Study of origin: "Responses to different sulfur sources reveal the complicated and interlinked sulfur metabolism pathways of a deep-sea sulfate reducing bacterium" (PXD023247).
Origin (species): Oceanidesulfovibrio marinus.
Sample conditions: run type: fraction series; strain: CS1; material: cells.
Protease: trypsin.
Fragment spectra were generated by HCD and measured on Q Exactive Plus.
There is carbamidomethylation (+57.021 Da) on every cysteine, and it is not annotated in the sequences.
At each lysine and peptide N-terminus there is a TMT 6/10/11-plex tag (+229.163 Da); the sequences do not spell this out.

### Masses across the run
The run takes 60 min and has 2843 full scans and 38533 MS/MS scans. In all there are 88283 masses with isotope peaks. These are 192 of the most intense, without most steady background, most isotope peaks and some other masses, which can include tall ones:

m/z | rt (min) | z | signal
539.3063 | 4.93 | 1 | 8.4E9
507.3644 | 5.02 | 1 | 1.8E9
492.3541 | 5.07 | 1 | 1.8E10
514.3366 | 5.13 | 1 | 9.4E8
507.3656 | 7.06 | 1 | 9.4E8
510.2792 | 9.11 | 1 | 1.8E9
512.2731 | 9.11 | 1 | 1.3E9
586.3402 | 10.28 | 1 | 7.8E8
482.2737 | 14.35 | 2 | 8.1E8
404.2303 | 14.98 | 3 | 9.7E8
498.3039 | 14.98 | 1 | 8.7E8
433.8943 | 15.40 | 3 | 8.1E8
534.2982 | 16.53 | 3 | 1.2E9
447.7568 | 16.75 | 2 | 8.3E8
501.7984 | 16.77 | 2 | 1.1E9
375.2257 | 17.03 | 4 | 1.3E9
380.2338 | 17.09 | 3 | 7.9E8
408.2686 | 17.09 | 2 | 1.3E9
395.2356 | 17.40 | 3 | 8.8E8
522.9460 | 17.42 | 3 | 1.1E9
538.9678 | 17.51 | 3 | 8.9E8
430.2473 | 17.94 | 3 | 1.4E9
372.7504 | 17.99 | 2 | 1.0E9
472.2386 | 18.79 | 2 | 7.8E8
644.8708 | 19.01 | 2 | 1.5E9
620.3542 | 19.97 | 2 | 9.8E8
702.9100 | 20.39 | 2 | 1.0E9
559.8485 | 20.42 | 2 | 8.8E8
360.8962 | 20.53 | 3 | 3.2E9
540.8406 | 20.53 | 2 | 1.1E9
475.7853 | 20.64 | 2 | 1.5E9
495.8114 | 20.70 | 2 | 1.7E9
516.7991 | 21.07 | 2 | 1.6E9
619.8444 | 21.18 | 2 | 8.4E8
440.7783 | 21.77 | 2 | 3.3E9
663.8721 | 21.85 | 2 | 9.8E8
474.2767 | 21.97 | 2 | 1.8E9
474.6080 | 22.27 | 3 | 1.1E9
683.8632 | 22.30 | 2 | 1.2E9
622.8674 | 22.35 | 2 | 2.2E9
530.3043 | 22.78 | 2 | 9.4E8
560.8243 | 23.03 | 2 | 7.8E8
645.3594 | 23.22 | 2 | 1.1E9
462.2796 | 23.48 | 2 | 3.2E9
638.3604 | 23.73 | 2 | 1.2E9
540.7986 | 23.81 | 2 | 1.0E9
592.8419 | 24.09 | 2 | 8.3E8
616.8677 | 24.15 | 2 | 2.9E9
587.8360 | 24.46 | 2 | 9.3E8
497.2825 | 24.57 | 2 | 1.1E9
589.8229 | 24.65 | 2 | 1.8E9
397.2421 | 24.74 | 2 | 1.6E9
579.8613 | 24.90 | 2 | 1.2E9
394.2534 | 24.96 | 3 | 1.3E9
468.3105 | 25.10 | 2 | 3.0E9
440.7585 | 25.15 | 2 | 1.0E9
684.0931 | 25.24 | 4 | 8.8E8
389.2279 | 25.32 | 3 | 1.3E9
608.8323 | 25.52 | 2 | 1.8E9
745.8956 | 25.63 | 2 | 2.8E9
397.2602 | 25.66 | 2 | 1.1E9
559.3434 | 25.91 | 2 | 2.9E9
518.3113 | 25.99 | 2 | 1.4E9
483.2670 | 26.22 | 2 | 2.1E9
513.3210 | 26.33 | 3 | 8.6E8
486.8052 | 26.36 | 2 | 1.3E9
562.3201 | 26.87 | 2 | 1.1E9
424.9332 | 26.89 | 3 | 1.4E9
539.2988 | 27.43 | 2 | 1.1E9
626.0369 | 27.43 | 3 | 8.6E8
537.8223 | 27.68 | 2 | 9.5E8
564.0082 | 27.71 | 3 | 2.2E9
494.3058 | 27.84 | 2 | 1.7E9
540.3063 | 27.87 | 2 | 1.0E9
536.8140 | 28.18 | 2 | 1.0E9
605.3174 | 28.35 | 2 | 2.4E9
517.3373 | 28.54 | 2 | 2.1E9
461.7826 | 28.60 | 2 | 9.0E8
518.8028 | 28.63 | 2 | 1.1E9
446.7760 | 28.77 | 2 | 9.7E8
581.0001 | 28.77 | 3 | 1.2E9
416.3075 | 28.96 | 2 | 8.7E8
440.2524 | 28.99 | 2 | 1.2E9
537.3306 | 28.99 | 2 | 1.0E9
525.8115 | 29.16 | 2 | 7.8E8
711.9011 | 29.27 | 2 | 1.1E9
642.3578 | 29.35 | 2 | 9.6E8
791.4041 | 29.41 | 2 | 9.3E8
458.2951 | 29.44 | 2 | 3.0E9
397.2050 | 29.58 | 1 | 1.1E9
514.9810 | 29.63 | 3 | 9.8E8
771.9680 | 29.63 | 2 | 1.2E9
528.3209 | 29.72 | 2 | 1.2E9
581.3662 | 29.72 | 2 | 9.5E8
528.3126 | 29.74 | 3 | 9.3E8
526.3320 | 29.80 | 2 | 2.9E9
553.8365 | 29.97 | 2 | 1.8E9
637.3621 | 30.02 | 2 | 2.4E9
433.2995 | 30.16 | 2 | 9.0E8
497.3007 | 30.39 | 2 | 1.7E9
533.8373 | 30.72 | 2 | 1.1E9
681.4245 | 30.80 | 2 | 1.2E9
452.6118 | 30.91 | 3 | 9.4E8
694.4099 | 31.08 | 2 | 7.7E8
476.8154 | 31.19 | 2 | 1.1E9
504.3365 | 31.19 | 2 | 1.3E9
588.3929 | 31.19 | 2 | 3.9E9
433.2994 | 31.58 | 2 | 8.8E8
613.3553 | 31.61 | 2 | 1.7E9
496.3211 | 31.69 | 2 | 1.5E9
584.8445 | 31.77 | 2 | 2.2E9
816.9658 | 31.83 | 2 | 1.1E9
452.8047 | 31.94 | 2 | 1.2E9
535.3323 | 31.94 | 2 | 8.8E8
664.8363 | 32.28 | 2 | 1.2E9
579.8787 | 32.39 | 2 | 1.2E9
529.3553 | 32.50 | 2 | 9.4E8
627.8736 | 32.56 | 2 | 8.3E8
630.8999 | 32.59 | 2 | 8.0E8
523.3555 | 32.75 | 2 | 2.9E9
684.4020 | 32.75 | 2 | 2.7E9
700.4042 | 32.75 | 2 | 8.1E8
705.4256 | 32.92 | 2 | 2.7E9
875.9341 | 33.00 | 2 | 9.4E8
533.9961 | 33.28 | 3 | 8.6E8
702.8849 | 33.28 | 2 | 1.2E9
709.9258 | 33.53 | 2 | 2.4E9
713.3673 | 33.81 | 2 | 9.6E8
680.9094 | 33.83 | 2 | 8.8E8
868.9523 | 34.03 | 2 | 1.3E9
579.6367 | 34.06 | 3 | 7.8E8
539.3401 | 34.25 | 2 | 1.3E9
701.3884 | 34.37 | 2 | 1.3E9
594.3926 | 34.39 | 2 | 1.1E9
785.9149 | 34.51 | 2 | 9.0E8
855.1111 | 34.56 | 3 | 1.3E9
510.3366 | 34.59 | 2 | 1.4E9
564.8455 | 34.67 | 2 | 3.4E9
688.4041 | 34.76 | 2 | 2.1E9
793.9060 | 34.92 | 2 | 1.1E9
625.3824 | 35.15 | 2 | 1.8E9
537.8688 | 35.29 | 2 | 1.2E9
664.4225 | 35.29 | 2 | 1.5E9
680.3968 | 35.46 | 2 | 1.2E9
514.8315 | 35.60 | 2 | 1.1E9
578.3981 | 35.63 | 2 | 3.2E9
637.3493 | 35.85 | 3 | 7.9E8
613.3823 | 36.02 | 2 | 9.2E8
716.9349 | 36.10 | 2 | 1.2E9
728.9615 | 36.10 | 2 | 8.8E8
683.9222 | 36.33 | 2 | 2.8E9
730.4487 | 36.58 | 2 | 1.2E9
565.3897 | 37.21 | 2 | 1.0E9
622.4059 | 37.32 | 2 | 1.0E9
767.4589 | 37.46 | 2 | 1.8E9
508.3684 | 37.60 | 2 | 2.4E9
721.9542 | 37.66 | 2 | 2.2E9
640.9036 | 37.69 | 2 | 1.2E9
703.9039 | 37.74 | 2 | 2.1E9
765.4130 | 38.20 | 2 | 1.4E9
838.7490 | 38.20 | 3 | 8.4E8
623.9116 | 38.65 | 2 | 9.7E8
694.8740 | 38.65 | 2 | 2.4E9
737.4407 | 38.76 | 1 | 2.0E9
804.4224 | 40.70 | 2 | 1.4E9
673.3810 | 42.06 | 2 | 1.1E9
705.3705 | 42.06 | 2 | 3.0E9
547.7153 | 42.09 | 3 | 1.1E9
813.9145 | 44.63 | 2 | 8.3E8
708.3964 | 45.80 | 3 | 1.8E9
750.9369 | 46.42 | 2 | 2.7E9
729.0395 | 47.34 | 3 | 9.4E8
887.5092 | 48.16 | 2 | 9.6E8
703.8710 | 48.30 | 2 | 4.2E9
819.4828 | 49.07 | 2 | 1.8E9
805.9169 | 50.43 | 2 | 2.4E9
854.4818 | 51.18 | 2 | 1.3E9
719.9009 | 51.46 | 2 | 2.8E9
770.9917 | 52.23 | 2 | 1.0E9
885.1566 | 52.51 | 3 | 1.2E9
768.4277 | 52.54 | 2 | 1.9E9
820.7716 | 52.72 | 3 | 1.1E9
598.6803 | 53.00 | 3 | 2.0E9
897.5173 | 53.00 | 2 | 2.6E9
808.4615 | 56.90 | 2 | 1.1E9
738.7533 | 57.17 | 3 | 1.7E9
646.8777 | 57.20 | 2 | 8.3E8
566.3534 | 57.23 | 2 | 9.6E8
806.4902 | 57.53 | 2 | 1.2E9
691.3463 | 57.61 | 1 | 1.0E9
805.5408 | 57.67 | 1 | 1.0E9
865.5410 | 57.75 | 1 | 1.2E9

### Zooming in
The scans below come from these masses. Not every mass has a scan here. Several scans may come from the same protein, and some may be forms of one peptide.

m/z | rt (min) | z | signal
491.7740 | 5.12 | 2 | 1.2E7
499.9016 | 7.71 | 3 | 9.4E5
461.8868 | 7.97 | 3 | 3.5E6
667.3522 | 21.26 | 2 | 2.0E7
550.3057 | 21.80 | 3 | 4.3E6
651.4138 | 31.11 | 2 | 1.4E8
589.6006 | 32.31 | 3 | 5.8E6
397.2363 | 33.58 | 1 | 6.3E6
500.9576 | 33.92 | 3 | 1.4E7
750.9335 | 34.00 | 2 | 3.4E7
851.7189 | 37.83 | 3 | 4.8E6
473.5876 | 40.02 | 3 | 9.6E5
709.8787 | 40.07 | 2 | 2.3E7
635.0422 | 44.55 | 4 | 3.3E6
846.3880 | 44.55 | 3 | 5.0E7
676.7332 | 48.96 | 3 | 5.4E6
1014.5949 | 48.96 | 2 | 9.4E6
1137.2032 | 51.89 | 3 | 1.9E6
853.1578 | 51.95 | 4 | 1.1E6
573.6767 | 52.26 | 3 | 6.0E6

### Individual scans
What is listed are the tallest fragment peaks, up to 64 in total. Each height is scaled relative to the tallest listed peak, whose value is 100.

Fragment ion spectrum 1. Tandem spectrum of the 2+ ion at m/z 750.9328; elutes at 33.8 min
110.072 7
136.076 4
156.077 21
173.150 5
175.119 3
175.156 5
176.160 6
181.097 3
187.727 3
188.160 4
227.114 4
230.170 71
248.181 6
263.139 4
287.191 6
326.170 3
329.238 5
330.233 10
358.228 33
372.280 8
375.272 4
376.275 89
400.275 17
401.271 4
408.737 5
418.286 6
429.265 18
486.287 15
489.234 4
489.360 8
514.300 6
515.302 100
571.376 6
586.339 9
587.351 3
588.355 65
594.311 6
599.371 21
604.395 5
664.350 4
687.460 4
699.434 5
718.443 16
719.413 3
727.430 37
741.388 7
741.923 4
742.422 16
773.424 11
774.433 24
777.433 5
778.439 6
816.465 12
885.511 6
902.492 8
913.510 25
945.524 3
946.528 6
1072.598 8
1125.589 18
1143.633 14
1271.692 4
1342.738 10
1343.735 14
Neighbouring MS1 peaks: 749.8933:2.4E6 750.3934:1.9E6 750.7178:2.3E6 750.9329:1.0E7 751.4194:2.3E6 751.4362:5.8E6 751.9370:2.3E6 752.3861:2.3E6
Call: QAGLQWPDK
Confidence: 0.99
Also possible: none
Protein: Arginine--tRNA ligase (argS, A0ABX6NAA8)
Peaks accounted for:
110.072 7 none
136.076 4 none
156.077 21 none
173.150 5 none
175.119 3 none
175.156 5 none
176.160 6 none
181.097 3 none
187.727 3 none
188.160 4 none
227.114 4 none
230.170 71 tag ion
248.181 6 none
263.139 4 none
287.191 6 none
326.170 3 none
329.238 5 none
330.233 10 a1
358.228 33 b1
372.280 8 none
375.272 4 none
376.275 89 y1
400.275 17 none
401.271 4 a2
408.737 5 none
418.286 6 none
429.265 18 b2
486.287 15 b3
489.234 4 none
489.360 8 none
514.300 6 none
515.302 100 none
571.376 6 a4
586.339 9 none
587.351 3 none
588.355 65 y3
594.311 6 none
599.371 21 b4
604.395 5 none
664.350 4 none
687.460 4 none
699.434 5 a5
718.443 16 none
719.413 3 none
727.430 37 b5
741.388 7 none
741.923 4 parent-H2O(2+)
742.422 16 parent-NH3(2+)
773.424 11 none
774.433 24 y4
777.433 5 none
778.439 6 none
816.465 12 none
885.511 6 a6
902.492 8 y5
913.510 25 b6
945.524 3 none
946.528 6 none
1072.598 8 y7
1125.589 18 b8
1143.633 14 y8
1271.692 4 none
1342.738 10 none
1343.735 14 none

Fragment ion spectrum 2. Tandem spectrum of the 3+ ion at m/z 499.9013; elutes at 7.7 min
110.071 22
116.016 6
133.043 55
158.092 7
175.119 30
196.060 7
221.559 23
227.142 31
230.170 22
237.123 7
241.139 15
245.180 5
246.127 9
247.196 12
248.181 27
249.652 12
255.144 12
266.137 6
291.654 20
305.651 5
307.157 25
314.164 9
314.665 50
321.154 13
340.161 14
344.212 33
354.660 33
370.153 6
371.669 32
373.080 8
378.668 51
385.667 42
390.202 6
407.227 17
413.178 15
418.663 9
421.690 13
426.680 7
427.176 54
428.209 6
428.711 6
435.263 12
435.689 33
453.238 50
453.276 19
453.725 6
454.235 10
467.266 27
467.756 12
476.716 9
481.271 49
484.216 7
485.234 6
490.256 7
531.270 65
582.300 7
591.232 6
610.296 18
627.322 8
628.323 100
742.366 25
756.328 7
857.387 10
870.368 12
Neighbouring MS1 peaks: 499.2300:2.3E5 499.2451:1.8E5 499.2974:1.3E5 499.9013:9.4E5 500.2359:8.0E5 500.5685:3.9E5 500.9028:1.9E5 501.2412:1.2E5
Call: NHCDNPPCVR
Confidence: 0.99
Also possible: none
Protein: 4Fe-4S dicluster domain-containing protein (E8L03_20395, A0ABX6NLN1)
Peaks accounted for:
110.071 22 imm(H)
116.016 6 none
133.043 55 imm(C(cam))
158.092 7 y1-NH3
175.119 30 y1
196.060 7 none
221.559 23 none
227.142 31 none
230.170 22 tag ion
237.123 7 none
241.139 15 b2(2+)
245.180 5 none
246.127 9 none
247.196 12 none
248.181 27 none
249.652 12 none
255.144 12 none
266.137 6 y4(2+)
291.654 20 none
305.651 5 none
307.157 25 none
314.164 9 none
314.665 50 y5(2+)
321.154 13 b3(2+)
340.161 14 none
344.212 33 b1
354.660 33 none
370.153 6 b4-NH3(2+)
371.669 32 none
373.080 8 none
378.668 51 b4(2+)
385.667 42 none
390.202 6 none
407.227 17 none
413.178 15 none
418.663 9 none
421.690 13 none
426.680 7 b5-H2O(2+)
427.176 54 b5-NH3(2+)
428.209 6 none
428.711 6 none
435.263 12 none
435.689 33 b5(2+)
453.238 50 none
453.276 19 a2
453.725 6 none
454.235 10 none
467.266 27 none
467.756 12 none
476.716 9 none
481.271 49 b2
484.216 7 b6(2+)
485.234 6 none
490.256 7 none
531.270 65 y4
582.300 7 none
591.232 6 none
610.296 18 none
627.322 8 none
628.323 100 y5
742.366 25 y6
756.328 7 b4
857.387 10 y7
870.368 12 b5

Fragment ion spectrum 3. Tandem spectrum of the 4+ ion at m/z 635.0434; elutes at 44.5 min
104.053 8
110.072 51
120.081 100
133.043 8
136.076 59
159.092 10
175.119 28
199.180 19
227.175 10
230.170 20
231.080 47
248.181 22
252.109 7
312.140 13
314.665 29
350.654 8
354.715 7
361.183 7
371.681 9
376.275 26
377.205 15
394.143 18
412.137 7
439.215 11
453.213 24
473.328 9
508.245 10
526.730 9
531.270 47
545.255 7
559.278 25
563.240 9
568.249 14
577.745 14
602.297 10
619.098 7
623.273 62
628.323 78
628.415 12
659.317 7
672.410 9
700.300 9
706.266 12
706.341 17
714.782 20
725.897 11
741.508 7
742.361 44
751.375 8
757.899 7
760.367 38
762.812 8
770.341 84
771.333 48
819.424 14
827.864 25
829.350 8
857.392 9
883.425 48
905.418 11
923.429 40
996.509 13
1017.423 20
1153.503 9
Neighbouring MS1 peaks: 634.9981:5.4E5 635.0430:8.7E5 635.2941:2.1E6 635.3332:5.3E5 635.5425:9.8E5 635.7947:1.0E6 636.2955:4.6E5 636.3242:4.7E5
Relative to scan 2, the neutral mass is about 1039.46 Da heavier. Recurring here: that scan's y1, y4, y5, y5(2+), y6 and y7.
Call: M[Oxidation]MDFLLLCNHCDNPPCVR
Confidence: 0.95
Also possible: none
Protein: 4Fe-4S dicluster domain-containing protein (E8L03_20395, A0ABX6NLN1)
Peaks accounted for:
104.053 8 imm(M)
110.072 51 imm(H)
120.081 100 imm(F)
133.043 8 imm(C(cam))
136.076 59 none
159.092 10 none
175.119 28 y1
199.180 19 LL-CO internal
227.175 10 LL internal
230.170 20 tag ion
231.080 47 none
248.181 22 none
252.109 7 NH internal
312.140 13 none
314.665 29 y5(2+)
350.654 8 none
354.715 7 none
361.183 7 none
371.681 9 none
376.275 26 none
377.205 15 b1
394.143 18 MDF internal
412.137 7 CNH internal
439.215 11 none
453.213 24 none
473.328 9 none
508.245 10 b2
526.730 9 none
531.270 47 y4
545.255 7 none
559.278 25 b3-CH4SO
563.240 9 none
568.249 14 none
577.745 14 y9(2+)
602.297 10 none
619.098 7 none
623.273 62 b3
628.323 78 y5
628.415 12 none
659.317 7 none
672.410 9 none
700.300 9 none
706.266 12 y11-NH3(2+)
706.341 17 b4-CH4SO
714.782 20 y11(2+)
725.897 11 none
741.508 7 none
742.361 44 y6
751.375 8 none
757.899 7 none
760.367 38 none
762.812 8 y12-NH3(2+)
770.341 84 b4
771.333 48 none
819.424 14 b5-CH4SO
827.864 25 y13(2+)
829.350 8 none
857.392 9 y7
883.425 48 b5
905.418 11 none
923.429 40 none
996.509 13 b6
1017.423 20 y8
1153.503 9 none

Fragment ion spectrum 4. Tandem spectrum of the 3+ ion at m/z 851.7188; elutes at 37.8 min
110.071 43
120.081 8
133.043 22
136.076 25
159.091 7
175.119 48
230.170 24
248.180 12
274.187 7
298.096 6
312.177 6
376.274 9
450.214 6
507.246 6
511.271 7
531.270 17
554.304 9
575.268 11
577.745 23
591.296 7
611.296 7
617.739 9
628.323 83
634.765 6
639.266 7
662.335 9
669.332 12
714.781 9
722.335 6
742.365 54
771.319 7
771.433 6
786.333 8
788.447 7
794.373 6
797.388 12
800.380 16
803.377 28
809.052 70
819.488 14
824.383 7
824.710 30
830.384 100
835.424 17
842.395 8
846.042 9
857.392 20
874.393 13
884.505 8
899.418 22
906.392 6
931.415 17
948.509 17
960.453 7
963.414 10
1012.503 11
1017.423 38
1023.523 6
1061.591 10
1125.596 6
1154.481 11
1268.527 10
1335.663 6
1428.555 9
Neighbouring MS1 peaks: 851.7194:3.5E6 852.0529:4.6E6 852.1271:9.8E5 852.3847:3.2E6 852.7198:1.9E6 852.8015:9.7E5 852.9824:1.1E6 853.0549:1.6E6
Relative to scan 3, the neutral mass is about 15.99 Da heavier. The peaks in common include that scan's y1, y4, y5, y6, y7, y8, y9(2+) and y11(2+). Shifted by that mass: scan 3's b3 to 639.266, b4 to 786.333, b5 to 899.418, b6 to 1012.503.
Call: M[Oxidation]M[Oxidation]DFLLLCNHCDNPPCVR
Confidence: 0.99
Also possible: none
Protein: 4Fe-4S dicluster domain-containing protein (E8L03_20395, A0ABX6NLN1)
Peaks accounted for:
110.071 43 imm(H)
120.081 8 imm(F)
133.043 22 imm(C(cam))
136.076 25 none
159.091 7 none
175.119 48 y1
230.170 24 tag ion
248.180 12 none
274.187 7 y2
298.096 6 HC internal
312.177 6 none
376.274 9 none
450.214 6 none
507.246 6 none
511.271 7 none
531.270 17 y4
554.304 9 none
575.268 11 b3-CH4SO
577.745 23 y9(2+)
591.296 7 none
611.296 7 y5-NH3
617.739 9 none
628.323 83 y5
634.765 6 y10(2+)
639.266 7 b3
662.335 9 none
669.332 12 none
714.781 9 y11(2+)
722.335 6 b4-CH4SO
742.365 54 y6
771.319 7 y12(2+)
771.433 6 none
786.333 8 b4
788.447 7 none
794.373 6 none
797.388 12 none
800.380 16 none
803.377 28 none
809.052 70 none
819.488 14 none
824.383 7 none
824.710 30 none
830.384 100 parent-CH4SO(3+)
835.424 17 b5-CH4SO
842.395 8 none
846.042 9 parent-NH3(3+)
857.392 20 y7
874.393 13 none
884.505 8 none
899.418 22 b5
906.392 6 b12(2+)
931.415 17 none
948.509 17 b6-CH4SO
960.453 7 none
963.414 10 b13(2+)
1012.503 11 b6
1017.423 38 y8
1023.523 6 none
1061.591 10 b7-CH4SO
1125.596 6 b7
1154.481 11 y9
1268.527 10 y10
1335.663 6 b9-CH4SO
1428.555 9 y11

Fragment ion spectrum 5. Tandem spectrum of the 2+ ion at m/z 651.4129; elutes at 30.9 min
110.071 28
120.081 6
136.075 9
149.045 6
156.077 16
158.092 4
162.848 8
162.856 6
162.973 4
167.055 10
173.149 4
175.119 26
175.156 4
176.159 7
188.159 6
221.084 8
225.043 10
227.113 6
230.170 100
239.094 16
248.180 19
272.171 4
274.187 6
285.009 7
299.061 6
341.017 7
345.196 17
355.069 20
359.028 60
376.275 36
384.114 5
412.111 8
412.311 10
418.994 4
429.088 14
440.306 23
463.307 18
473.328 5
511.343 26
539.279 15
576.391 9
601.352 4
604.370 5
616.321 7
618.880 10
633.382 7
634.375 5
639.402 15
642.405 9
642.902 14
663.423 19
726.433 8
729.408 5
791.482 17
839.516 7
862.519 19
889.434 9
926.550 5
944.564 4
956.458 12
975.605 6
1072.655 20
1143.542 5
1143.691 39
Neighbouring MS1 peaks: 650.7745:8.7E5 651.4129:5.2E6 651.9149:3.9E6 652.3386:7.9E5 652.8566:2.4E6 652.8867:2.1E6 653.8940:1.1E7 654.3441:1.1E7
Call: PLAQSLSK
Confidence: 0.99
Also possible: none
Protein: Phosphate/phosphite/phosphonate ABC transporter substrate-binding protein (E8L03_10845, A0ABX6NFL9)
Peaks accounted for:
110.071 28 none
120.081 6 none
136.075 9 none
149.045 6 none
156.077 16 none
158.092 4 none
162.848 8 none
162.856 6 none
162.973 4 none
167.055 10 none
173.149 4 none
175.119 26 none
175.156 4 none
176.159 7 none
188.159 6 none
221.084 8 none
225.043 10 none
227.113 6 none
230.170 100 tag ion
239.094 16 none
248.180 19 none
272.171 4 none
274.187 6 none
285.009 7 none
299.061 6 none
341.017 7 none
345.196 17 none
355.069 20 none
359.028 60 none
376.275 36 y1
384.114 5 none
412.111 8 none
412.311 10 a2
418.994 4 none
429.088 14 none
440.306 23 b2
463.307 18 y2
473.328 5 none
511.343 26 b3
539.279 15 none
576.391 9 y3
601.352 4 none
604.370 5 none
616.321 7 none
618.880 10 none
633.382 7 none
634.375 5 none
639.402 15 b4
642.405 9 parent-H2O(2+)
642.902 14 parent-NH3(2+)
663.423 19 y4
726.433 8 b5
729.408 5 none
791.482 17 y5
839.516 7 b6
862.519 19 y6
889.434 9 none
926.550 5 b7
944.564 4 none
956.458 12 none
975.605 6 y7
1072.655 20 none
1143.542 5 none
1143.691 39 none

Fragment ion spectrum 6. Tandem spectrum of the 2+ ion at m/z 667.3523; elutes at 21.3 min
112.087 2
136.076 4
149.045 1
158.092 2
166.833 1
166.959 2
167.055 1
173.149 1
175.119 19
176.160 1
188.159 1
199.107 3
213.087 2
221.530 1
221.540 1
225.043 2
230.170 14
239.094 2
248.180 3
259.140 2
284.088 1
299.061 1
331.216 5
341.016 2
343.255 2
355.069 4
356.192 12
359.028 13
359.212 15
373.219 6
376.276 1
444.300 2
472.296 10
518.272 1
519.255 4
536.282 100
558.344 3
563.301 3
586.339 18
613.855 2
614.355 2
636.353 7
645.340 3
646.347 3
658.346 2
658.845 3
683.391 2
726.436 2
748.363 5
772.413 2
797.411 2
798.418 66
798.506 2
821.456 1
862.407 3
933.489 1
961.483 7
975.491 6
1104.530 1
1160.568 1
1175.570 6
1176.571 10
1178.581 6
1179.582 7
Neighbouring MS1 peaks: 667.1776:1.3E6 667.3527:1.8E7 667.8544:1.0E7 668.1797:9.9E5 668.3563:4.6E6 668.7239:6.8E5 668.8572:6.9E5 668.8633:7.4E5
Call: ELNPDYPTR
Confidence: 0.99
Also possible: none
Protein: 4Fe-4S dicluster domain-containing protein (E8L03_20395, A0ABX6NLN1)
Peaks accounted for:
112.087 2 imm(R-NH3)
136.076 4 imm(Y)
149.045 1 none
158.092 2 y1-NH3
166.833 1 none
166.959 2 none
167.055 1 none
173.149 1 none
175.119 19 y1
176.160 1 none
188.159 1 none
199.107 3 PT internal
213.087 2 PD internal
221.530 1 none
221.540 1 none
225.043 2 none
230.170 14 tag ion
239.094 2 none
248.180 3 none
259.140 2 y2-NH3
284.088 1 none
299.061 1 none
331.216 5 a1
341.016 2 none
343.255 2 none
355.069 4 none
356.192 12 y3-NH3
359.028 13 none
359.212 15 b1
373.219 6 y3
376.276 1 none
444.300 2 a2
472.296 10 b2
518.272 1 y4-H2O
519.255 4 y4-NH3
536.282 100 y4
558.344 3 a3
563.301 3 none
586.339 18 b3
613.855 2 none
614.355 2 none
636.353 7 none
645.340 3 none
646.347 3 none
658.346 2 parent-H2O(2+)
658.845 3 none
683.391 2 b4
726.436 2 none
748.363 5 y6
772.413 2 none
797.411 2 none
798.418 66 b5
798.506 2 none
821.456 1 none
862.407 3 y7
933.489 1 a6
961.483 7 b6
975.491 6 y8
1104.530 1 none
1160.568 1 none
1175.570 6 none
1176.571 10 none
1178.581 6 none
1179.582 7 none

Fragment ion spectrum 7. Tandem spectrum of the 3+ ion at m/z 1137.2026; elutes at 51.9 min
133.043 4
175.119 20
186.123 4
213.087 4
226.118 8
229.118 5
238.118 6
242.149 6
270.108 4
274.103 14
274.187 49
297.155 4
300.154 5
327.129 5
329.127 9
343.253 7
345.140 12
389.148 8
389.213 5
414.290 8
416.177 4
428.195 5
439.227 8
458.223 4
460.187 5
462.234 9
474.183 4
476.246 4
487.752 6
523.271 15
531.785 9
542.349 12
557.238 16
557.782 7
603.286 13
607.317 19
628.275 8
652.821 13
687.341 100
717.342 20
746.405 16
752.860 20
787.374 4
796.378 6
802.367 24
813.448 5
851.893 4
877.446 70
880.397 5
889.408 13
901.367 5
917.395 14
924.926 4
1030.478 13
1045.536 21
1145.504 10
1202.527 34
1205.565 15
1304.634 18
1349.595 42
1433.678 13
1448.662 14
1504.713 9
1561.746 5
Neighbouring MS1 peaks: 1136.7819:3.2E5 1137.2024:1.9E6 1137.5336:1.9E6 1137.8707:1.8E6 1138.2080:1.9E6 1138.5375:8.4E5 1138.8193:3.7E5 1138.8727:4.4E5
Call: LAQGM[Oxidation]MPACVEASEGALVFGDLDDPNSDVR
Confidence: 0.98
Also possible: none
Protein: 4Fe-4S dicluster domain-containing protein (E8L03_20395, A0ABX6NLN1)
Peaks accounted for:
133.043 4 imm(C(cam))
175.119 20 y1
186.123 4 none
213.087 4 DP internal
226.118 8 none
229.118 5 VE internal
238.118 6 none
242.149 6 GAL internal
270.108 4 none
274.103 14 SEG internal
274.187 49 y2
297.155 4 none
300.154 5 VEA internal
327.129 5 DPN internal
329.127 9 PAC internal
343.253 7 b1
345.140 12 ASEG internal
389.148 8 CVE internal
389.213 5 y3
414.290 8 b2
416.177 4 NSDV internal
428.195 5 PACV internal
439.227 8 none
458.223 4 none
460.187 5 ACVE internal
462.234 9 none
474.183 4 none
476.246 4 y4
487.752 6 none
523.271 15 none
531.785 9 none
542.349 12 b3
557.238 16 PACVE internal
557.782 7 none
603.286 13 none
607.317 19 none
628.275 8 PACVEA internal
652.821 13 none
687.341 100 y6
717.342 20 none
746.405 16 b5
752.860 20 none
787.374 4 none
796.378 6 none
802.367 24 y7
813.448 5 b6-CH4SO
851.893 4 none
877.446 70 b6
880.397 5 none
889.408 13 none
901.367 5 none
917.395 14 y8
924.926 4 none
1030.478 13 y9
1045.536 21 b8
1145.504 10 y10
1202.527 34 y11
1205.565 15 b9
1304.634 18 b10
1349.595 42 y12
1433.678 13 b11
1448.662 14 y13
1504.713 9 b12
1561.746 5 y14

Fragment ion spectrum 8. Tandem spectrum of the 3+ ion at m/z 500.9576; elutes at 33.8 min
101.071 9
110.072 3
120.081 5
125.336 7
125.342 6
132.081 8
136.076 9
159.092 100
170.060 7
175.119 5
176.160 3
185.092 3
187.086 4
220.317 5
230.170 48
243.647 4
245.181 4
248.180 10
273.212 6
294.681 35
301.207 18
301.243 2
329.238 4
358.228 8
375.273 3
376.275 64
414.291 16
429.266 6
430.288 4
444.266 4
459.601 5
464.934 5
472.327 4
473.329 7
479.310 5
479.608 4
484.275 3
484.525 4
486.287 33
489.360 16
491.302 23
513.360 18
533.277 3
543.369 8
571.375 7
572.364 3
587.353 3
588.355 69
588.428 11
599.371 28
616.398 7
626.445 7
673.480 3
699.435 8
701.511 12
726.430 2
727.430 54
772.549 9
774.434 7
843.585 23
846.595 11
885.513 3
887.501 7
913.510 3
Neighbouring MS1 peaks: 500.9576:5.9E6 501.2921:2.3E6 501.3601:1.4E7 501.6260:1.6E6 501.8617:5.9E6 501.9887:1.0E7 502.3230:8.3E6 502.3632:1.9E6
The same neutral mass as scan 1, at another charge and at about the same time. Shared peaks include that scan's b2, b3, b4, b5, b6, y1, y3 and y4.
Call: QAGLQWPDK
Confidence: 0.99
Also possible: none
Protein: Arginine--tRNA ligase (argS, A0ABX6NAA8)
Peaks accounted for:
101.071 9 imm(Q)
110.072 3 none
120.081 5 none
125.336 7 none
125.342 6 none
132.081 8 none
136.076 9 none
159.092 100 imm(W)
170.060 7 none
175.119 5 none
176.160 3 none
185.092 3 none
187.086 4 none
220.317 5 none
230.170 48 tag ion
243.647 4 none
245.181 4 none
248.180 10 none
273.212 6 none
294.681 35 y3(2+)
301.207 18 none
301.243 2 none
329.238 4 none
358.228 8 b1
375.273 3 none
376.275 64 y1
414.291 16 none
429.266 6 b2
430.288 4 none
444.266 4 none
459.601 5 none
464.934 5 none
472.327 4 none
473.329 7 none
479.310 5 none
479.608 4 none
484.275 3 none
484.525 4 none
486.287 33 b3
489.360 16 none
491.302 23 y2
513.360 18 none
533.277 3 none
543.369 8 none
571.375 7 a4
572.364 3 none
587.353 3 none
588.355 69 y3
588.428 11 none
599.371 28 b4
616.398 7 none
626.445 7 none
673.480 3 none
699.435 8 a5
701.511 12 none
726.430 2 none
727.430 54 b5
772.549 9 none
774.434 7 y4
843.585 23 none
846.595 11 none
885.513 3 a6
887.501 7 none
913.510 3 b6

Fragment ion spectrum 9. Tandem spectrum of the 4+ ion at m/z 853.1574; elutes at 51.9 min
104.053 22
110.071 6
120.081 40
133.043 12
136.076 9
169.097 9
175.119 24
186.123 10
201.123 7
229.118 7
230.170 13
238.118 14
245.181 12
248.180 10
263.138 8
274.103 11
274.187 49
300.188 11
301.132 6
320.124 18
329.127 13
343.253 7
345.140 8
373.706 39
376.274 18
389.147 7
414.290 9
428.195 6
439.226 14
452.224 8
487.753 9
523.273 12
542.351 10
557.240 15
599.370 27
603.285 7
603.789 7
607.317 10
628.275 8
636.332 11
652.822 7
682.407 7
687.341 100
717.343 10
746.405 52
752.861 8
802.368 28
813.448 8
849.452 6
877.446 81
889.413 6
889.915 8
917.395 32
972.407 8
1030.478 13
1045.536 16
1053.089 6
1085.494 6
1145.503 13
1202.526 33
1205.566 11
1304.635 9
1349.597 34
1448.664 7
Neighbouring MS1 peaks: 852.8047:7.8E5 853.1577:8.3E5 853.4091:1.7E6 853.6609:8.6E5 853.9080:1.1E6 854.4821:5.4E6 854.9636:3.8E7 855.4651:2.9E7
Same neutral mass as scan 7, in a different charge state and at about the same time. Shared peaks include that scan's y6, y7, y8, y9, y10, y11, y12 and y13.
Call: LAQGM[Oxidation]MPACVEASEGALVFGDLDDPNSDVR
Confidence: 0.99
Also possible: none
Protein: 4Fe-4S dicluster domain-containing protein (E8L03_20395, A0ABX6NLN1)
Peaks accounted for:
104.053 22 imm(M)
110.071 6 none
120.081 40 imm(F)
133.043 12 imm(C(cam))
136.076 9 none
169.097 9 PA internal
175.119 24 y1
186.123 10 none
201.123 7 VE-CO internal
229.118 7 VE internal
230.170 13 tag ion
238.118 14 none
245.181 12 none
248.180 10 none
263.138 8 none
274.103 11 SEG internal
274.187 49 y2
300.188 11 none
301.132 6 none
320.124 18 FGD internal
329.127 13 PAC internal
343.253 7 b1
345.140 8 ASEG internal
373.706 39 none
376.274 18 none
389.147 7 CVE internal
414.290 9 b2
428.195 6 PACV internal
439.226 14 none
452.224 8 none
487.753 9 none
523.273 12 none
542.351 10 b3
557.240 15 PACVE internal
599.370 27 b4
603.285 7 none
603.789 7 none
607.317 10 none
628.275 8 PACVEA internal
636.332 11 none
652.822 7 none
682.407 7 b5-CH4SO
687.341 100 y6
717.343 10 none
746.405 52 b5
752.861 8 none
802.368 28 y7
813.448 8 b6-CH4SO
849.452 6 a6
877.446 81 b6
889.413 6 none
889.915 8 none
917.395 32 y8
972.407 8 none
1030.478 13 y9
1045.536 16 b8
1053.089 6 none
1085.494 6 none
1145.503 13 y10
1202.526 33 y11
1205.566 11 b9
1304.635 9 b10
1349.597 34 y12
1448.664 7 y13

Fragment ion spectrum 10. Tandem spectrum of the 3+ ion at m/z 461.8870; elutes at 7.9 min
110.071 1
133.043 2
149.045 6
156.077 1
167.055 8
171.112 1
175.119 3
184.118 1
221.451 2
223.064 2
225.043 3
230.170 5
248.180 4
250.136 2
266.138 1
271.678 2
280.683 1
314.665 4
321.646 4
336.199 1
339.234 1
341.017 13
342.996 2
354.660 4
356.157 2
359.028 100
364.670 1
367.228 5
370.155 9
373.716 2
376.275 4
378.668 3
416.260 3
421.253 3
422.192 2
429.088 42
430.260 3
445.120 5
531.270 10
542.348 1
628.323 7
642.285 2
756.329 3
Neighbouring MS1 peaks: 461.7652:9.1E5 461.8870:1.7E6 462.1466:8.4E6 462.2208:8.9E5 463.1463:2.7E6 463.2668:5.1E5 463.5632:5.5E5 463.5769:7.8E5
Compared with scan 2, the neutral mass is about 114.04 Da lighter. Shared peaks include scan 2's y1, y4, y4(2+), y5 and y5(2+). Shifted by that mass, divided by the ion's charge: that scan's b2 to 367.228 (b1 here), b2(2+) to 184.118 (b1(2+) here), b4 to 642.285 (b3 here), b4(2+) to 321.646 (b3(2+) here), b5 to 756.329 (b4 here).
Call: HCDNPPCVR
Confidence: 0.95
Also possible: none
Protein: 4Fe-4S dicluster domain-containing protein (E8L03_20395, A0ABX6NLN1)
Peaks accounted for:
110.071 1 imm(H)
133.043 2 imm(C(cam))
149.045 6 none
156.077 1 none
167.055 8 none
171.112 1 none
175.119 3 y1
184.118 1 b1(2+)
221.451 2 none
223.064 2 none
225.043 3 none
230.170 5 tag ion
248.180 4 none
250.136 2 none
266.138 1 y4(2+)
271.678 2 none
280.683 1 none
314.665 4 y5(2+)
321.646 4 b3(2+)
336.199 1 none
339.234 1 a1
341.017 13 none
342.996 2 none
354.660 4 none
356.157 2 none
359.028 100 none
364.670 1 none
367.228 5 b1
370.155 9 b4-NH3(2+)
373.716 2 none
376.275 4 none
378.668 3 b4(2+)
416.260 3 none
421.253 3 none
422.192 2 none
429.088 42 none
430.260 3 none
445.120 5 none
531.270 10 y4
542.348 1 none
628.323 7 y5
642.285 2 b3
756.329 3 b4

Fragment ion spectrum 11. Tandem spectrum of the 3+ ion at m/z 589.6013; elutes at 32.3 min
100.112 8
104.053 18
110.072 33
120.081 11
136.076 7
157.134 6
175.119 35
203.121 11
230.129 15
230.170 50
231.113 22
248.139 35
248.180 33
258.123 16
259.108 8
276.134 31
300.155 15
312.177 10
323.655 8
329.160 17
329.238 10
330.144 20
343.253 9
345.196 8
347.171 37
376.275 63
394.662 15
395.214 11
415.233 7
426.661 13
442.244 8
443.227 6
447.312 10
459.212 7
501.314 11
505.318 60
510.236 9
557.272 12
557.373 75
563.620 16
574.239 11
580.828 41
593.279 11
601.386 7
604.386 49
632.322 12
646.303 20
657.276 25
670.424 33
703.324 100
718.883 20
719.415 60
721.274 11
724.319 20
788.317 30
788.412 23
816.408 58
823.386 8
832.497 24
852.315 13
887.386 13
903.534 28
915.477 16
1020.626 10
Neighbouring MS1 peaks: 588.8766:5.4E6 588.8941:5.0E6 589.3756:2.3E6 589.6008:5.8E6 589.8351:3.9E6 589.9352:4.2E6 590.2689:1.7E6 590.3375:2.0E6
Call: DWDGIVMM[Oxidation]DM[Oxidation]HR
Confidence: 0.95
Also possible: none
Protein: 4Fe-4S dicluster domain-containing protein (E8L03_20395, A0ABX6NLN1)
Peaks accounted for:
100.112 8 none
104.053 18 imm(M)
110.072 33 imm(H)
120.081 11 none
136.076 7 none
157.134 6 none
175.119 35 y1
203.121 11 none
230.129 15 none
230.170 50 tag ion
231.113 22 none
248.139 35 none
248.180 33 none
258.123 16 none
259.108 8 none
276.134 31 none
300.155 15 none
312.177 10 y2
323.655 8 none
329.160 17 none
329.238 10 none
330.144 20 none
343.253 9 none
345.196 8 b1
347.171 37 none
376.275 63 none
394.662 15 y6-CH4SO(2+)
395.214 11 y3-CH4SO
415.233 7 none
426.661 13 y6(2+)
442.244 8 none
443.227 6 none
447.312 10 none
459.212 7 y3
501.314 11 none
505.318 60 none
510.236 9 none
557.272 12 none
557.373 75 none
563.620 16 none
574.239 11 y4
580.828 41 none
593.279 11 none
601.386 7 none
604.386 49 none
632.322 12 none
646.303 20 b3
657.276 25 y5-CH4SO
670.424 33 none
703.324 100 b4
718.883 20 none
719.415 60 none
721.274 11 y5
724.319 20 none
788.317 30 y6-CH4SO
788.412 23 a5
816.408 58 b5
823.386 8 none
832.497 24 none
852.315 13 y6
887.386 13 y7-CH4SO
903.534 28 none
915.477 16 b6
1020.626 10 none

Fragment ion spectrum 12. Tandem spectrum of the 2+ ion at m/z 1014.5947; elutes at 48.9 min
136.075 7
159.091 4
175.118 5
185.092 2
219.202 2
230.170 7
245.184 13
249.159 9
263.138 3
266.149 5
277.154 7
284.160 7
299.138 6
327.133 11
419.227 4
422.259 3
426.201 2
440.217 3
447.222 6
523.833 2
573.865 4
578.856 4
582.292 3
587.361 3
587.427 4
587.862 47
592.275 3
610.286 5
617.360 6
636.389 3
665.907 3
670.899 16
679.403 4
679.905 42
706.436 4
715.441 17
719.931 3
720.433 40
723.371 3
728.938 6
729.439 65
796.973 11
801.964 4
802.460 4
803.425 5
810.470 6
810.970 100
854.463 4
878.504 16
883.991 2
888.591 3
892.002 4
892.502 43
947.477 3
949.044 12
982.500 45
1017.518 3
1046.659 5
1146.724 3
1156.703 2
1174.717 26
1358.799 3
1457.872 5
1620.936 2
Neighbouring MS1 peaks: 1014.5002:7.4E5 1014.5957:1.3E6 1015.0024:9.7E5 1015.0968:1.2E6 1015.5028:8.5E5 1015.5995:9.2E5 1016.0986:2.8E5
Call: KTSLGTQPSVYYII
Confidence: 0.99
Also possible: none
Protein: 4Fe-4S dicluster domain-containing protein (E8L03_20395, A0ABX6NLN1)
Peaks accounted for:
136.075 7 imm(Y)
159.091 4 none
175.118 5 none
185.092 2 PS internal
219.202 2 none
230.170 7 tag ion
245.184 13 y2
249.159 9 YI-CO internal
263.138 3 VY internal
266.149 5 PSV-H2O internal
277.154 7 YI internal
284.160 7 PSV internal
299.138 6 YY-CO internal
327.133 11 YY internal
419.227 4 none
422.259 3 none
426.201 2 VYY internal
440.217 3 YYI internal
447.222 6 PSVY internal
523.833 2 none
573.865 4 none
578.856 4 b7-H2O(2+)
582.292 3 none
587.361 3 none
587.427 4 b1
587.862 47 b7(2+)
592.275 3 none
610.286 5 PSVYY internal
617.360 6 none
636.389 3 b8(2+)
665.907 3 none
670.899 16 b9-H2O(2+)
679.403 4 none
679.905 42 b9(2+)
706.436 4 none
715.441 17 none
719.931 3 none
720.433 40 b10-H2O(2+)
723.371 3 PSVYYI internal
728.938 6 none
729.439 65 b10(2+)
796.973 11 none
801.964 4 b11-H2O(2+)
802.460 4 b11-NH3(2+)
803.425 5 none
810.470 6 none
810.970 100 b11(2+)
854.463 4 y7
878.504 16 none
883.991 2 b12-NH3(2+)
888.591 3 b4
892.002 4 none
892.502 43 b12(2+)
947.477 3 none
949.044 12 b13(2+)
982.500 45 none
1017.518 3 none
1046.659 5 b6
1146.724 3 a7
1156.703 2 b7-H2O
1174.717 26 b7
1358.799 3 b9
1457.872 5 b10
1620.936 2 b11

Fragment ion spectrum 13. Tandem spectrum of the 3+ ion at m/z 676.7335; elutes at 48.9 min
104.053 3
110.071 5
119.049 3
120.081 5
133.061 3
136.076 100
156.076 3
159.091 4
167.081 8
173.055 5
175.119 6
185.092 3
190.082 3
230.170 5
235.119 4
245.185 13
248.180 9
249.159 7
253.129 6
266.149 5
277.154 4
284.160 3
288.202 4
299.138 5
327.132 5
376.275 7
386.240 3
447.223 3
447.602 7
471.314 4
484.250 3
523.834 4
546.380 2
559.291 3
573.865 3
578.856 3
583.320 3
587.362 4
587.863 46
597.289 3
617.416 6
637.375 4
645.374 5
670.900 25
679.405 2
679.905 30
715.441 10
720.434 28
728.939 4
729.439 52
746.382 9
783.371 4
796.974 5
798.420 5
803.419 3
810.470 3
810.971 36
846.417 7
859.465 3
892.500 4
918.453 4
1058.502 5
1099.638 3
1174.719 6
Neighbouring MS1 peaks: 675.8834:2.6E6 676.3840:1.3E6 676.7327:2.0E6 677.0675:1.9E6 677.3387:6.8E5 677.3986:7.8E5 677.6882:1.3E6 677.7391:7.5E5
Same neutral mass as scan 12, at another charge and at about the same time. Shared peaks include that scan's b7, b7(2+), b9(2+), b10(2+), b11(2+), b12(2+) and y2.
Call: KTSLGTQPSVYYII
Confidence: 0.90
Also possible: none
Protein: 4Fe-4S dicluster domain-containing protein (E8L03_20395, A0ABX6NLN1)
Peaks accounted for:
104.053 3 none
110.071 5 none
119.049 3 none
120.081 5 none
133.061 3 none
136.076 100 imm(Y)
156.076 3 none
159.091 4 none
167.081 8 PS-H2O internal
173.055 5 none
175.119 6 none
185.092 3 PS internal
190.082 3 none
230.170 5 tag ion
235.119 4 none
245.185 13 y2
248.180 9 none
249.159 7 YI-CO internal
253.129 6 none
266.149 5 PSV-H2O internal
277.154 4 YI internal
284.160 3 PSV internal
288.202 4 none
299.138 5 YY-CO internal
327.132 5 YY internal
376.275 7 none
386.240 3 none
447.223 3 PSVY internal
447.602 7 none
471.314 4 none
484.250 3 none
523.834 4 b6(2+)
546.380 2 none
559.291 3 none
573.865 3 none
578.856 3 b7-H2O(2+)
583.320 3 none
587.362 4 none
587.863 46 b7(2+)
597.289 3 none
617.416 6 none
637.375 4 none
645.374 5 none
670.900 25 b9-H2O(2+)
679.405 2 none
679.905 30 b9(2+)
715.441 10 none
720.434 28 b10-H2O(2+)
728.939 4 none
729.439 52 b10(2+)
746.382 9 none
783.371 4 none
796.974 5 none
798.420 5 none
803.419 3 none
810.470 3 none
810.971 36 b11(2+)
846.417 7 none
859.465 3 none
892.500 4 b12(2+)
918.453 4 none
1058.502 5 none
1099.638 3 none
1174.719 6 b7

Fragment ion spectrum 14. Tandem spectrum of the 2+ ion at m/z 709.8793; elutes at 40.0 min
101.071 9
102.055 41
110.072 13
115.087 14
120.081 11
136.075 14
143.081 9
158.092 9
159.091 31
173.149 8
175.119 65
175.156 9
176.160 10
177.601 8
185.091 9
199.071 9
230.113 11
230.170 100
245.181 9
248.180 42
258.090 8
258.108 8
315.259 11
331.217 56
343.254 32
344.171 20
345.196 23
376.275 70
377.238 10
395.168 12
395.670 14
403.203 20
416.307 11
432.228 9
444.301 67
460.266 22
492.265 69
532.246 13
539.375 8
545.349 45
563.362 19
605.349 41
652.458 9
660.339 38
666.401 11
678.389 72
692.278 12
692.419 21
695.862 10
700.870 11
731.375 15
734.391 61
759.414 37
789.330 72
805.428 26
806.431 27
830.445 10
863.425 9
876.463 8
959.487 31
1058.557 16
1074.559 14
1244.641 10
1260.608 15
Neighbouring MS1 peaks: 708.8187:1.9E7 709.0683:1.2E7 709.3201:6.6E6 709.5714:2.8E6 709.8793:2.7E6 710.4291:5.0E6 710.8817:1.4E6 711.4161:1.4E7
Call: DSLDAVEVWR
Confidence: 0.99
Also possible: none
Protein: Phosphate/phosphite/phosphonate ABC transporter substrate-binding protein (E8L03_10845, A0ABX6NFL9)
Peaks accounted for:
101.071 9 none
102.055 41 imm(E)
110.072 13 none
115.087 14 none
120.081 11 none
136.075 14 none
143.081 9 none
158.092 9 y1-NH3
159.091 31 imm(W)
173.149 8 none
175.119 65 y1
175.156 9 none
176.160 10 none
177.601 8 none
185.091 9 none
199.071 9 none
230.113 11 none
230.170 100 tag ion
245.181 9 none
248.180 42 none
258.090 8 none
258.108 8 none
315.259 11 none
331.217 56 none
343.254 32 none
344.171 20 y2-NH3
345.196 23 b1
376.275 70 none
377.238 10 none
395.168 12 none
395.670 14 none
403.203 20 none
416.307 11 none
432.228 9 b2
444.301 67 none
460.266 22 y3
492.265 69 none
532.246 13 none
539.375 8 none
545.349 45 none
563.362 19 none
605.349 41 none
652.458 9 none
660.339 38 b4
666.401 11 none
678.389 72 none
692.278 12 none
692.419 21 none
695.862 10 none
700.870 11 parent-H2O(2+)
731.375 15 b5
734.391 61 none
759.414 37 y6
789.330 72 none
805.428 26 none
806.431 27 none
830.445 10 b6
863.425 9 none
876.463 8 none
959.487 31 b7
1058.557 16 b8
1074.559 14 y9
1244.641 10 b9
1260.608 15 none

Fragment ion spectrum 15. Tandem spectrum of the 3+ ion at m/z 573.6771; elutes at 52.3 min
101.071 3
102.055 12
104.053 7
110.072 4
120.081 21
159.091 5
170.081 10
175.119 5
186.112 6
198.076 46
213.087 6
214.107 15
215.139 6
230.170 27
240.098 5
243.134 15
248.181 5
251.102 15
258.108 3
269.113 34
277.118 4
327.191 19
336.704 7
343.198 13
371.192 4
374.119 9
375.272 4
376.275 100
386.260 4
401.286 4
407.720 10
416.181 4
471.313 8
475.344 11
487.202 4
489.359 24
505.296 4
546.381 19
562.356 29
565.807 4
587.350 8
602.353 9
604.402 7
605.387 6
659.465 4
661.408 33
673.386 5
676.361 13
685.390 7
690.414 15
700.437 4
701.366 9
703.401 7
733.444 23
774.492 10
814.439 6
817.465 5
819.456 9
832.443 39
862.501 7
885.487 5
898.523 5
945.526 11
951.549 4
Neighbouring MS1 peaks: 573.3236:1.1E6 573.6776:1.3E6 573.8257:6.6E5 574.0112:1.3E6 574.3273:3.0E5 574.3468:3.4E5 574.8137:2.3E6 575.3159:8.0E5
Call: VAAMTEILN[Deamidated]GIK
Confidence: 0.90
Also possible: none
Protein: Arginine--tRNA ligase (argS, A0ABX6NAA8)
Peaks accounted for:
101.071 3 none
102.055 12 imm(E)
104.053 7 imm(M)
110.072 4 none
120.081 21 none
159.091 5 none
170.081 10 none
175.119 5 none
186.112 6 none
198.076 46 none
213.087 6 none
214.107 15 none
215.139 6 none
230.170 27 tag ion
240.098 5 none
243.134 15 none
248.181 5 none
251.102 15 none
258.108 3 none
269.113 34 none
277.118 4 none
327.191 19 none
336.704 7 none
343.198 13 none
371.192 4 none
374.119 9 none
375.272 4 none
376.275 100 y1
386.260 4 none
401.286 4 none
407.720 10 none
416.181 4 none
471.313 8 b3
475.344 11 none
487.202 4 none
489.359 24 y2
505.296 4 none
546.381 19 y3
562.356 29 none
565.807 4 none
587.350 8 none
602.353 9 b4
604.402 7 none
605.387 6 none
659.465 4 none
661.408 33 y4
673.386 5 none
676.361 13 none
685.390 7 b5-H2O
690.414 15 none
700.437 4 none
701.366 9 none
703.401 7 b5
733.444 23 none
774.492 10 y5
814.439 6 b6-H2O
817.465 5 none
819.456 9 none
832.443 39 b6
862.501 7 none
885.487 5 none
898.523 5 none
945.526 11 b7
951.549 4 none

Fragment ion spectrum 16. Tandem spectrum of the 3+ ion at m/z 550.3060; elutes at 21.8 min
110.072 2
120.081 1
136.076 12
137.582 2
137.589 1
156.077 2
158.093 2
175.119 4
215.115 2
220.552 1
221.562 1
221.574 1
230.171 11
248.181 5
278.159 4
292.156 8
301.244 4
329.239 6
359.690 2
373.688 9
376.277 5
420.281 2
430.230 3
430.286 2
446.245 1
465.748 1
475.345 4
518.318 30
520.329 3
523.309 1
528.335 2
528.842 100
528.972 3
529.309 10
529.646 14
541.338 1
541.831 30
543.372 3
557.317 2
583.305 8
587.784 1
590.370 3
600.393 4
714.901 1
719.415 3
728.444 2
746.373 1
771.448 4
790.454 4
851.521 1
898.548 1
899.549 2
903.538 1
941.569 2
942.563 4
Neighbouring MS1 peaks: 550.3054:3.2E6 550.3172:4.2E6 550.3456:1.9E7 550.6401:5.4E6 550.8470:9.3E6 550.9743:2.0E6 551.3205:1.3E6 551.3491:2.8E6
Call: ESHYLAEDVK
Confidence: 0.99
Also possible: none
Protein: 4Fe-4S dicluster domain-containing protein (E8L03_20395, A0ABX6NLN1)
Peaks accounted for:
110.072 2 imm(H)
120.081 1 none
136.076 12 imm(Y)
137.582 2 none
137.589 1 none
156.077 2 none
158.093 2 none
175.119 4 none
215.115 2 none
220.552 1 none
221.562 1 none
221.574 1 none
230.171 11 tag ion
248.181 5 none
278.159 4 none
292.156 8 b3(2+)
301.244 4 none
329.239 6 none
359.690 2 none
373.688 9 b4(2+)
376.277 5 y1
420.281 2 none
430.230 3 b5(2+)
430.286 2 none
446.245 1 b2
465.748 1 b6(2+)
475.345 4 y2
518.318 30 none
520.329 3 none
523.309 1 none
528.335 2 none
528.842 100 none
528.972 3 none
529.309 10 none
529.646 14 none
541.338 1 none
541.831 30 none
543.372 3 none
557.317 2 none
583.305 8 b3
587.784 1 b8(2+)
590.370 3 y3
600.393 4 none
714.901 1 none
719.415 3 y4
728.444 2 none
746.373 1 b4
771.448 4 none
790.454 4 y5
851.521 1 none
898.548 1 none
899.549 2 none
903.538 1 y6
941.569 2 none
942.563 4 none

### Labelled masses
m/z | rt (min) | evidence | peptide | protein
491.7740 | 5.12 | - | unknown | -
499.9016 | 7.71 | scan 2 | NHCDNPPCVR | 4Fe-4S dicluster domain-containing protein (A0ABX6NLN1)
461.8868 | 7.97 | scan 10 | HCDNPPCVR | 4Fe-4S dicluster domain-containing protein (A0ABX6NLN1)
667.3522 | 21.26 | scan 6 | ELNPDYPTR | 4Fe-4S dicluster domain-containing protein (A0ABX6NLN1)
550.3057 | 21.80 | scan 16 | ESHYLAEDVK | 4Fe-4S dicluster domain-containing protein (A0ABX6NLN1)
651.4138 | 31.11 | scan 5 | PLAQSLSK | Phosphate/phosphite/phosphonate ABC transporter substrate-binding protein (A0ABX6NFL9)
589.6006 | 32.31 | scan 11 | DWDGIVMM[Oxidation]DM[Oxidation]HR | 4Fe-4S dicluster domain-containing protein (A0ABX6NLN1)
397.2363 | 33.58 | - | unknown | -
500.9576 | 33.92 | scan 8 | QAGLQWPDK | argS
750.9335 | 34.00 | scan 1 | QAGLQWPDK | argS
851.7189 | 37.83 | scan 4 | M[Oxidation]M[Oxidation]DFLLLCNHCDNPPCVR | 4Fe-4S dicluster domain-containing protein (A0ABX6NLN1)
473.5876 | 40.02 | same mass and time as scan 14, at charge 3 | DSLDAVEVWR | Phosphate/phosphite/phosphonate ABC transporter substrate-binding protein (A0ABX6NFL9)
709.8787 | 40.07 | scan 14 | DSLDAVEVWR | Phosphate/phosphite/phosphonate ABC transporter substrate-binding protein (A0ABX6NFL9)
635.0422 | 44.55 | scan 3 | M[Oxidation]MDFLLLCNHCDNPPCVR | 4Fe-4S dicluster domain-containing protein (A0ABX6NLN1)
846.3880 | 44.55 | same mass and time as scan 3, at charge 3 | M[Oxidation]MDFLLLCNHCDNPPCVR | 4Fe-4S dicluster domain-containing protein (A0ABX6NLN1)
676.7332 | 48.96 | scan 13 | KTSLGTQPSVYYII | 4Fe-4S dicluster domain-containing protein (A0ABX6NLN1)
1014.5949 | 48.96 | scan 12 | KTSLGTQPSVYYII | 4Fe-4S dicluster domain-containing protein (A0ABX6NLN1)
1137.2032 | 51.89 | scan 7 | LAQGM[Oxidation]MPACVEASEGALVFGDLDDPNSDVR | 4Fe-4S dicluster domain-containing protein (A0ABX6NLN1)
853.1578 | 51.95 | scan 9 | LAQGM[Oxidation]MPACVEASEGALVFGDLDDPNSDVR | 4Fe-4S dicluster domain-containing protein (A0ABX6NLN1)
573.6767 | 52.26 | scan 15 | VAAMTEILN[Deamidated]GIK | argS

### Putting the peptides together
- Scans 1, 8 and 15: 2 peptides of Arginine--tRNA ligase (argS, A0ABX6NAA8). These scans cover residues 17-25 and 234-245 of its 559 residues.
- Scans 2, 3, 4, 6, 7, 9, 10, 11, 12, 13 and 16: 8 peptides of 4Fe-4S dicluster domain-containing protein (E8L03_20395, A0ABX6NLN1). These scans cover residues 111-138, 149-160, 189-197, 212-241 and 253-266 of its 266 residues.
- Scans 5 and 14: 2 peptides of Phosphate/phosphite/phosphonate ABC transporter substrate-binding protein (E8L03_10845, A0ABX6NFL9). These scans cover residues 36-53 of its 294 residues.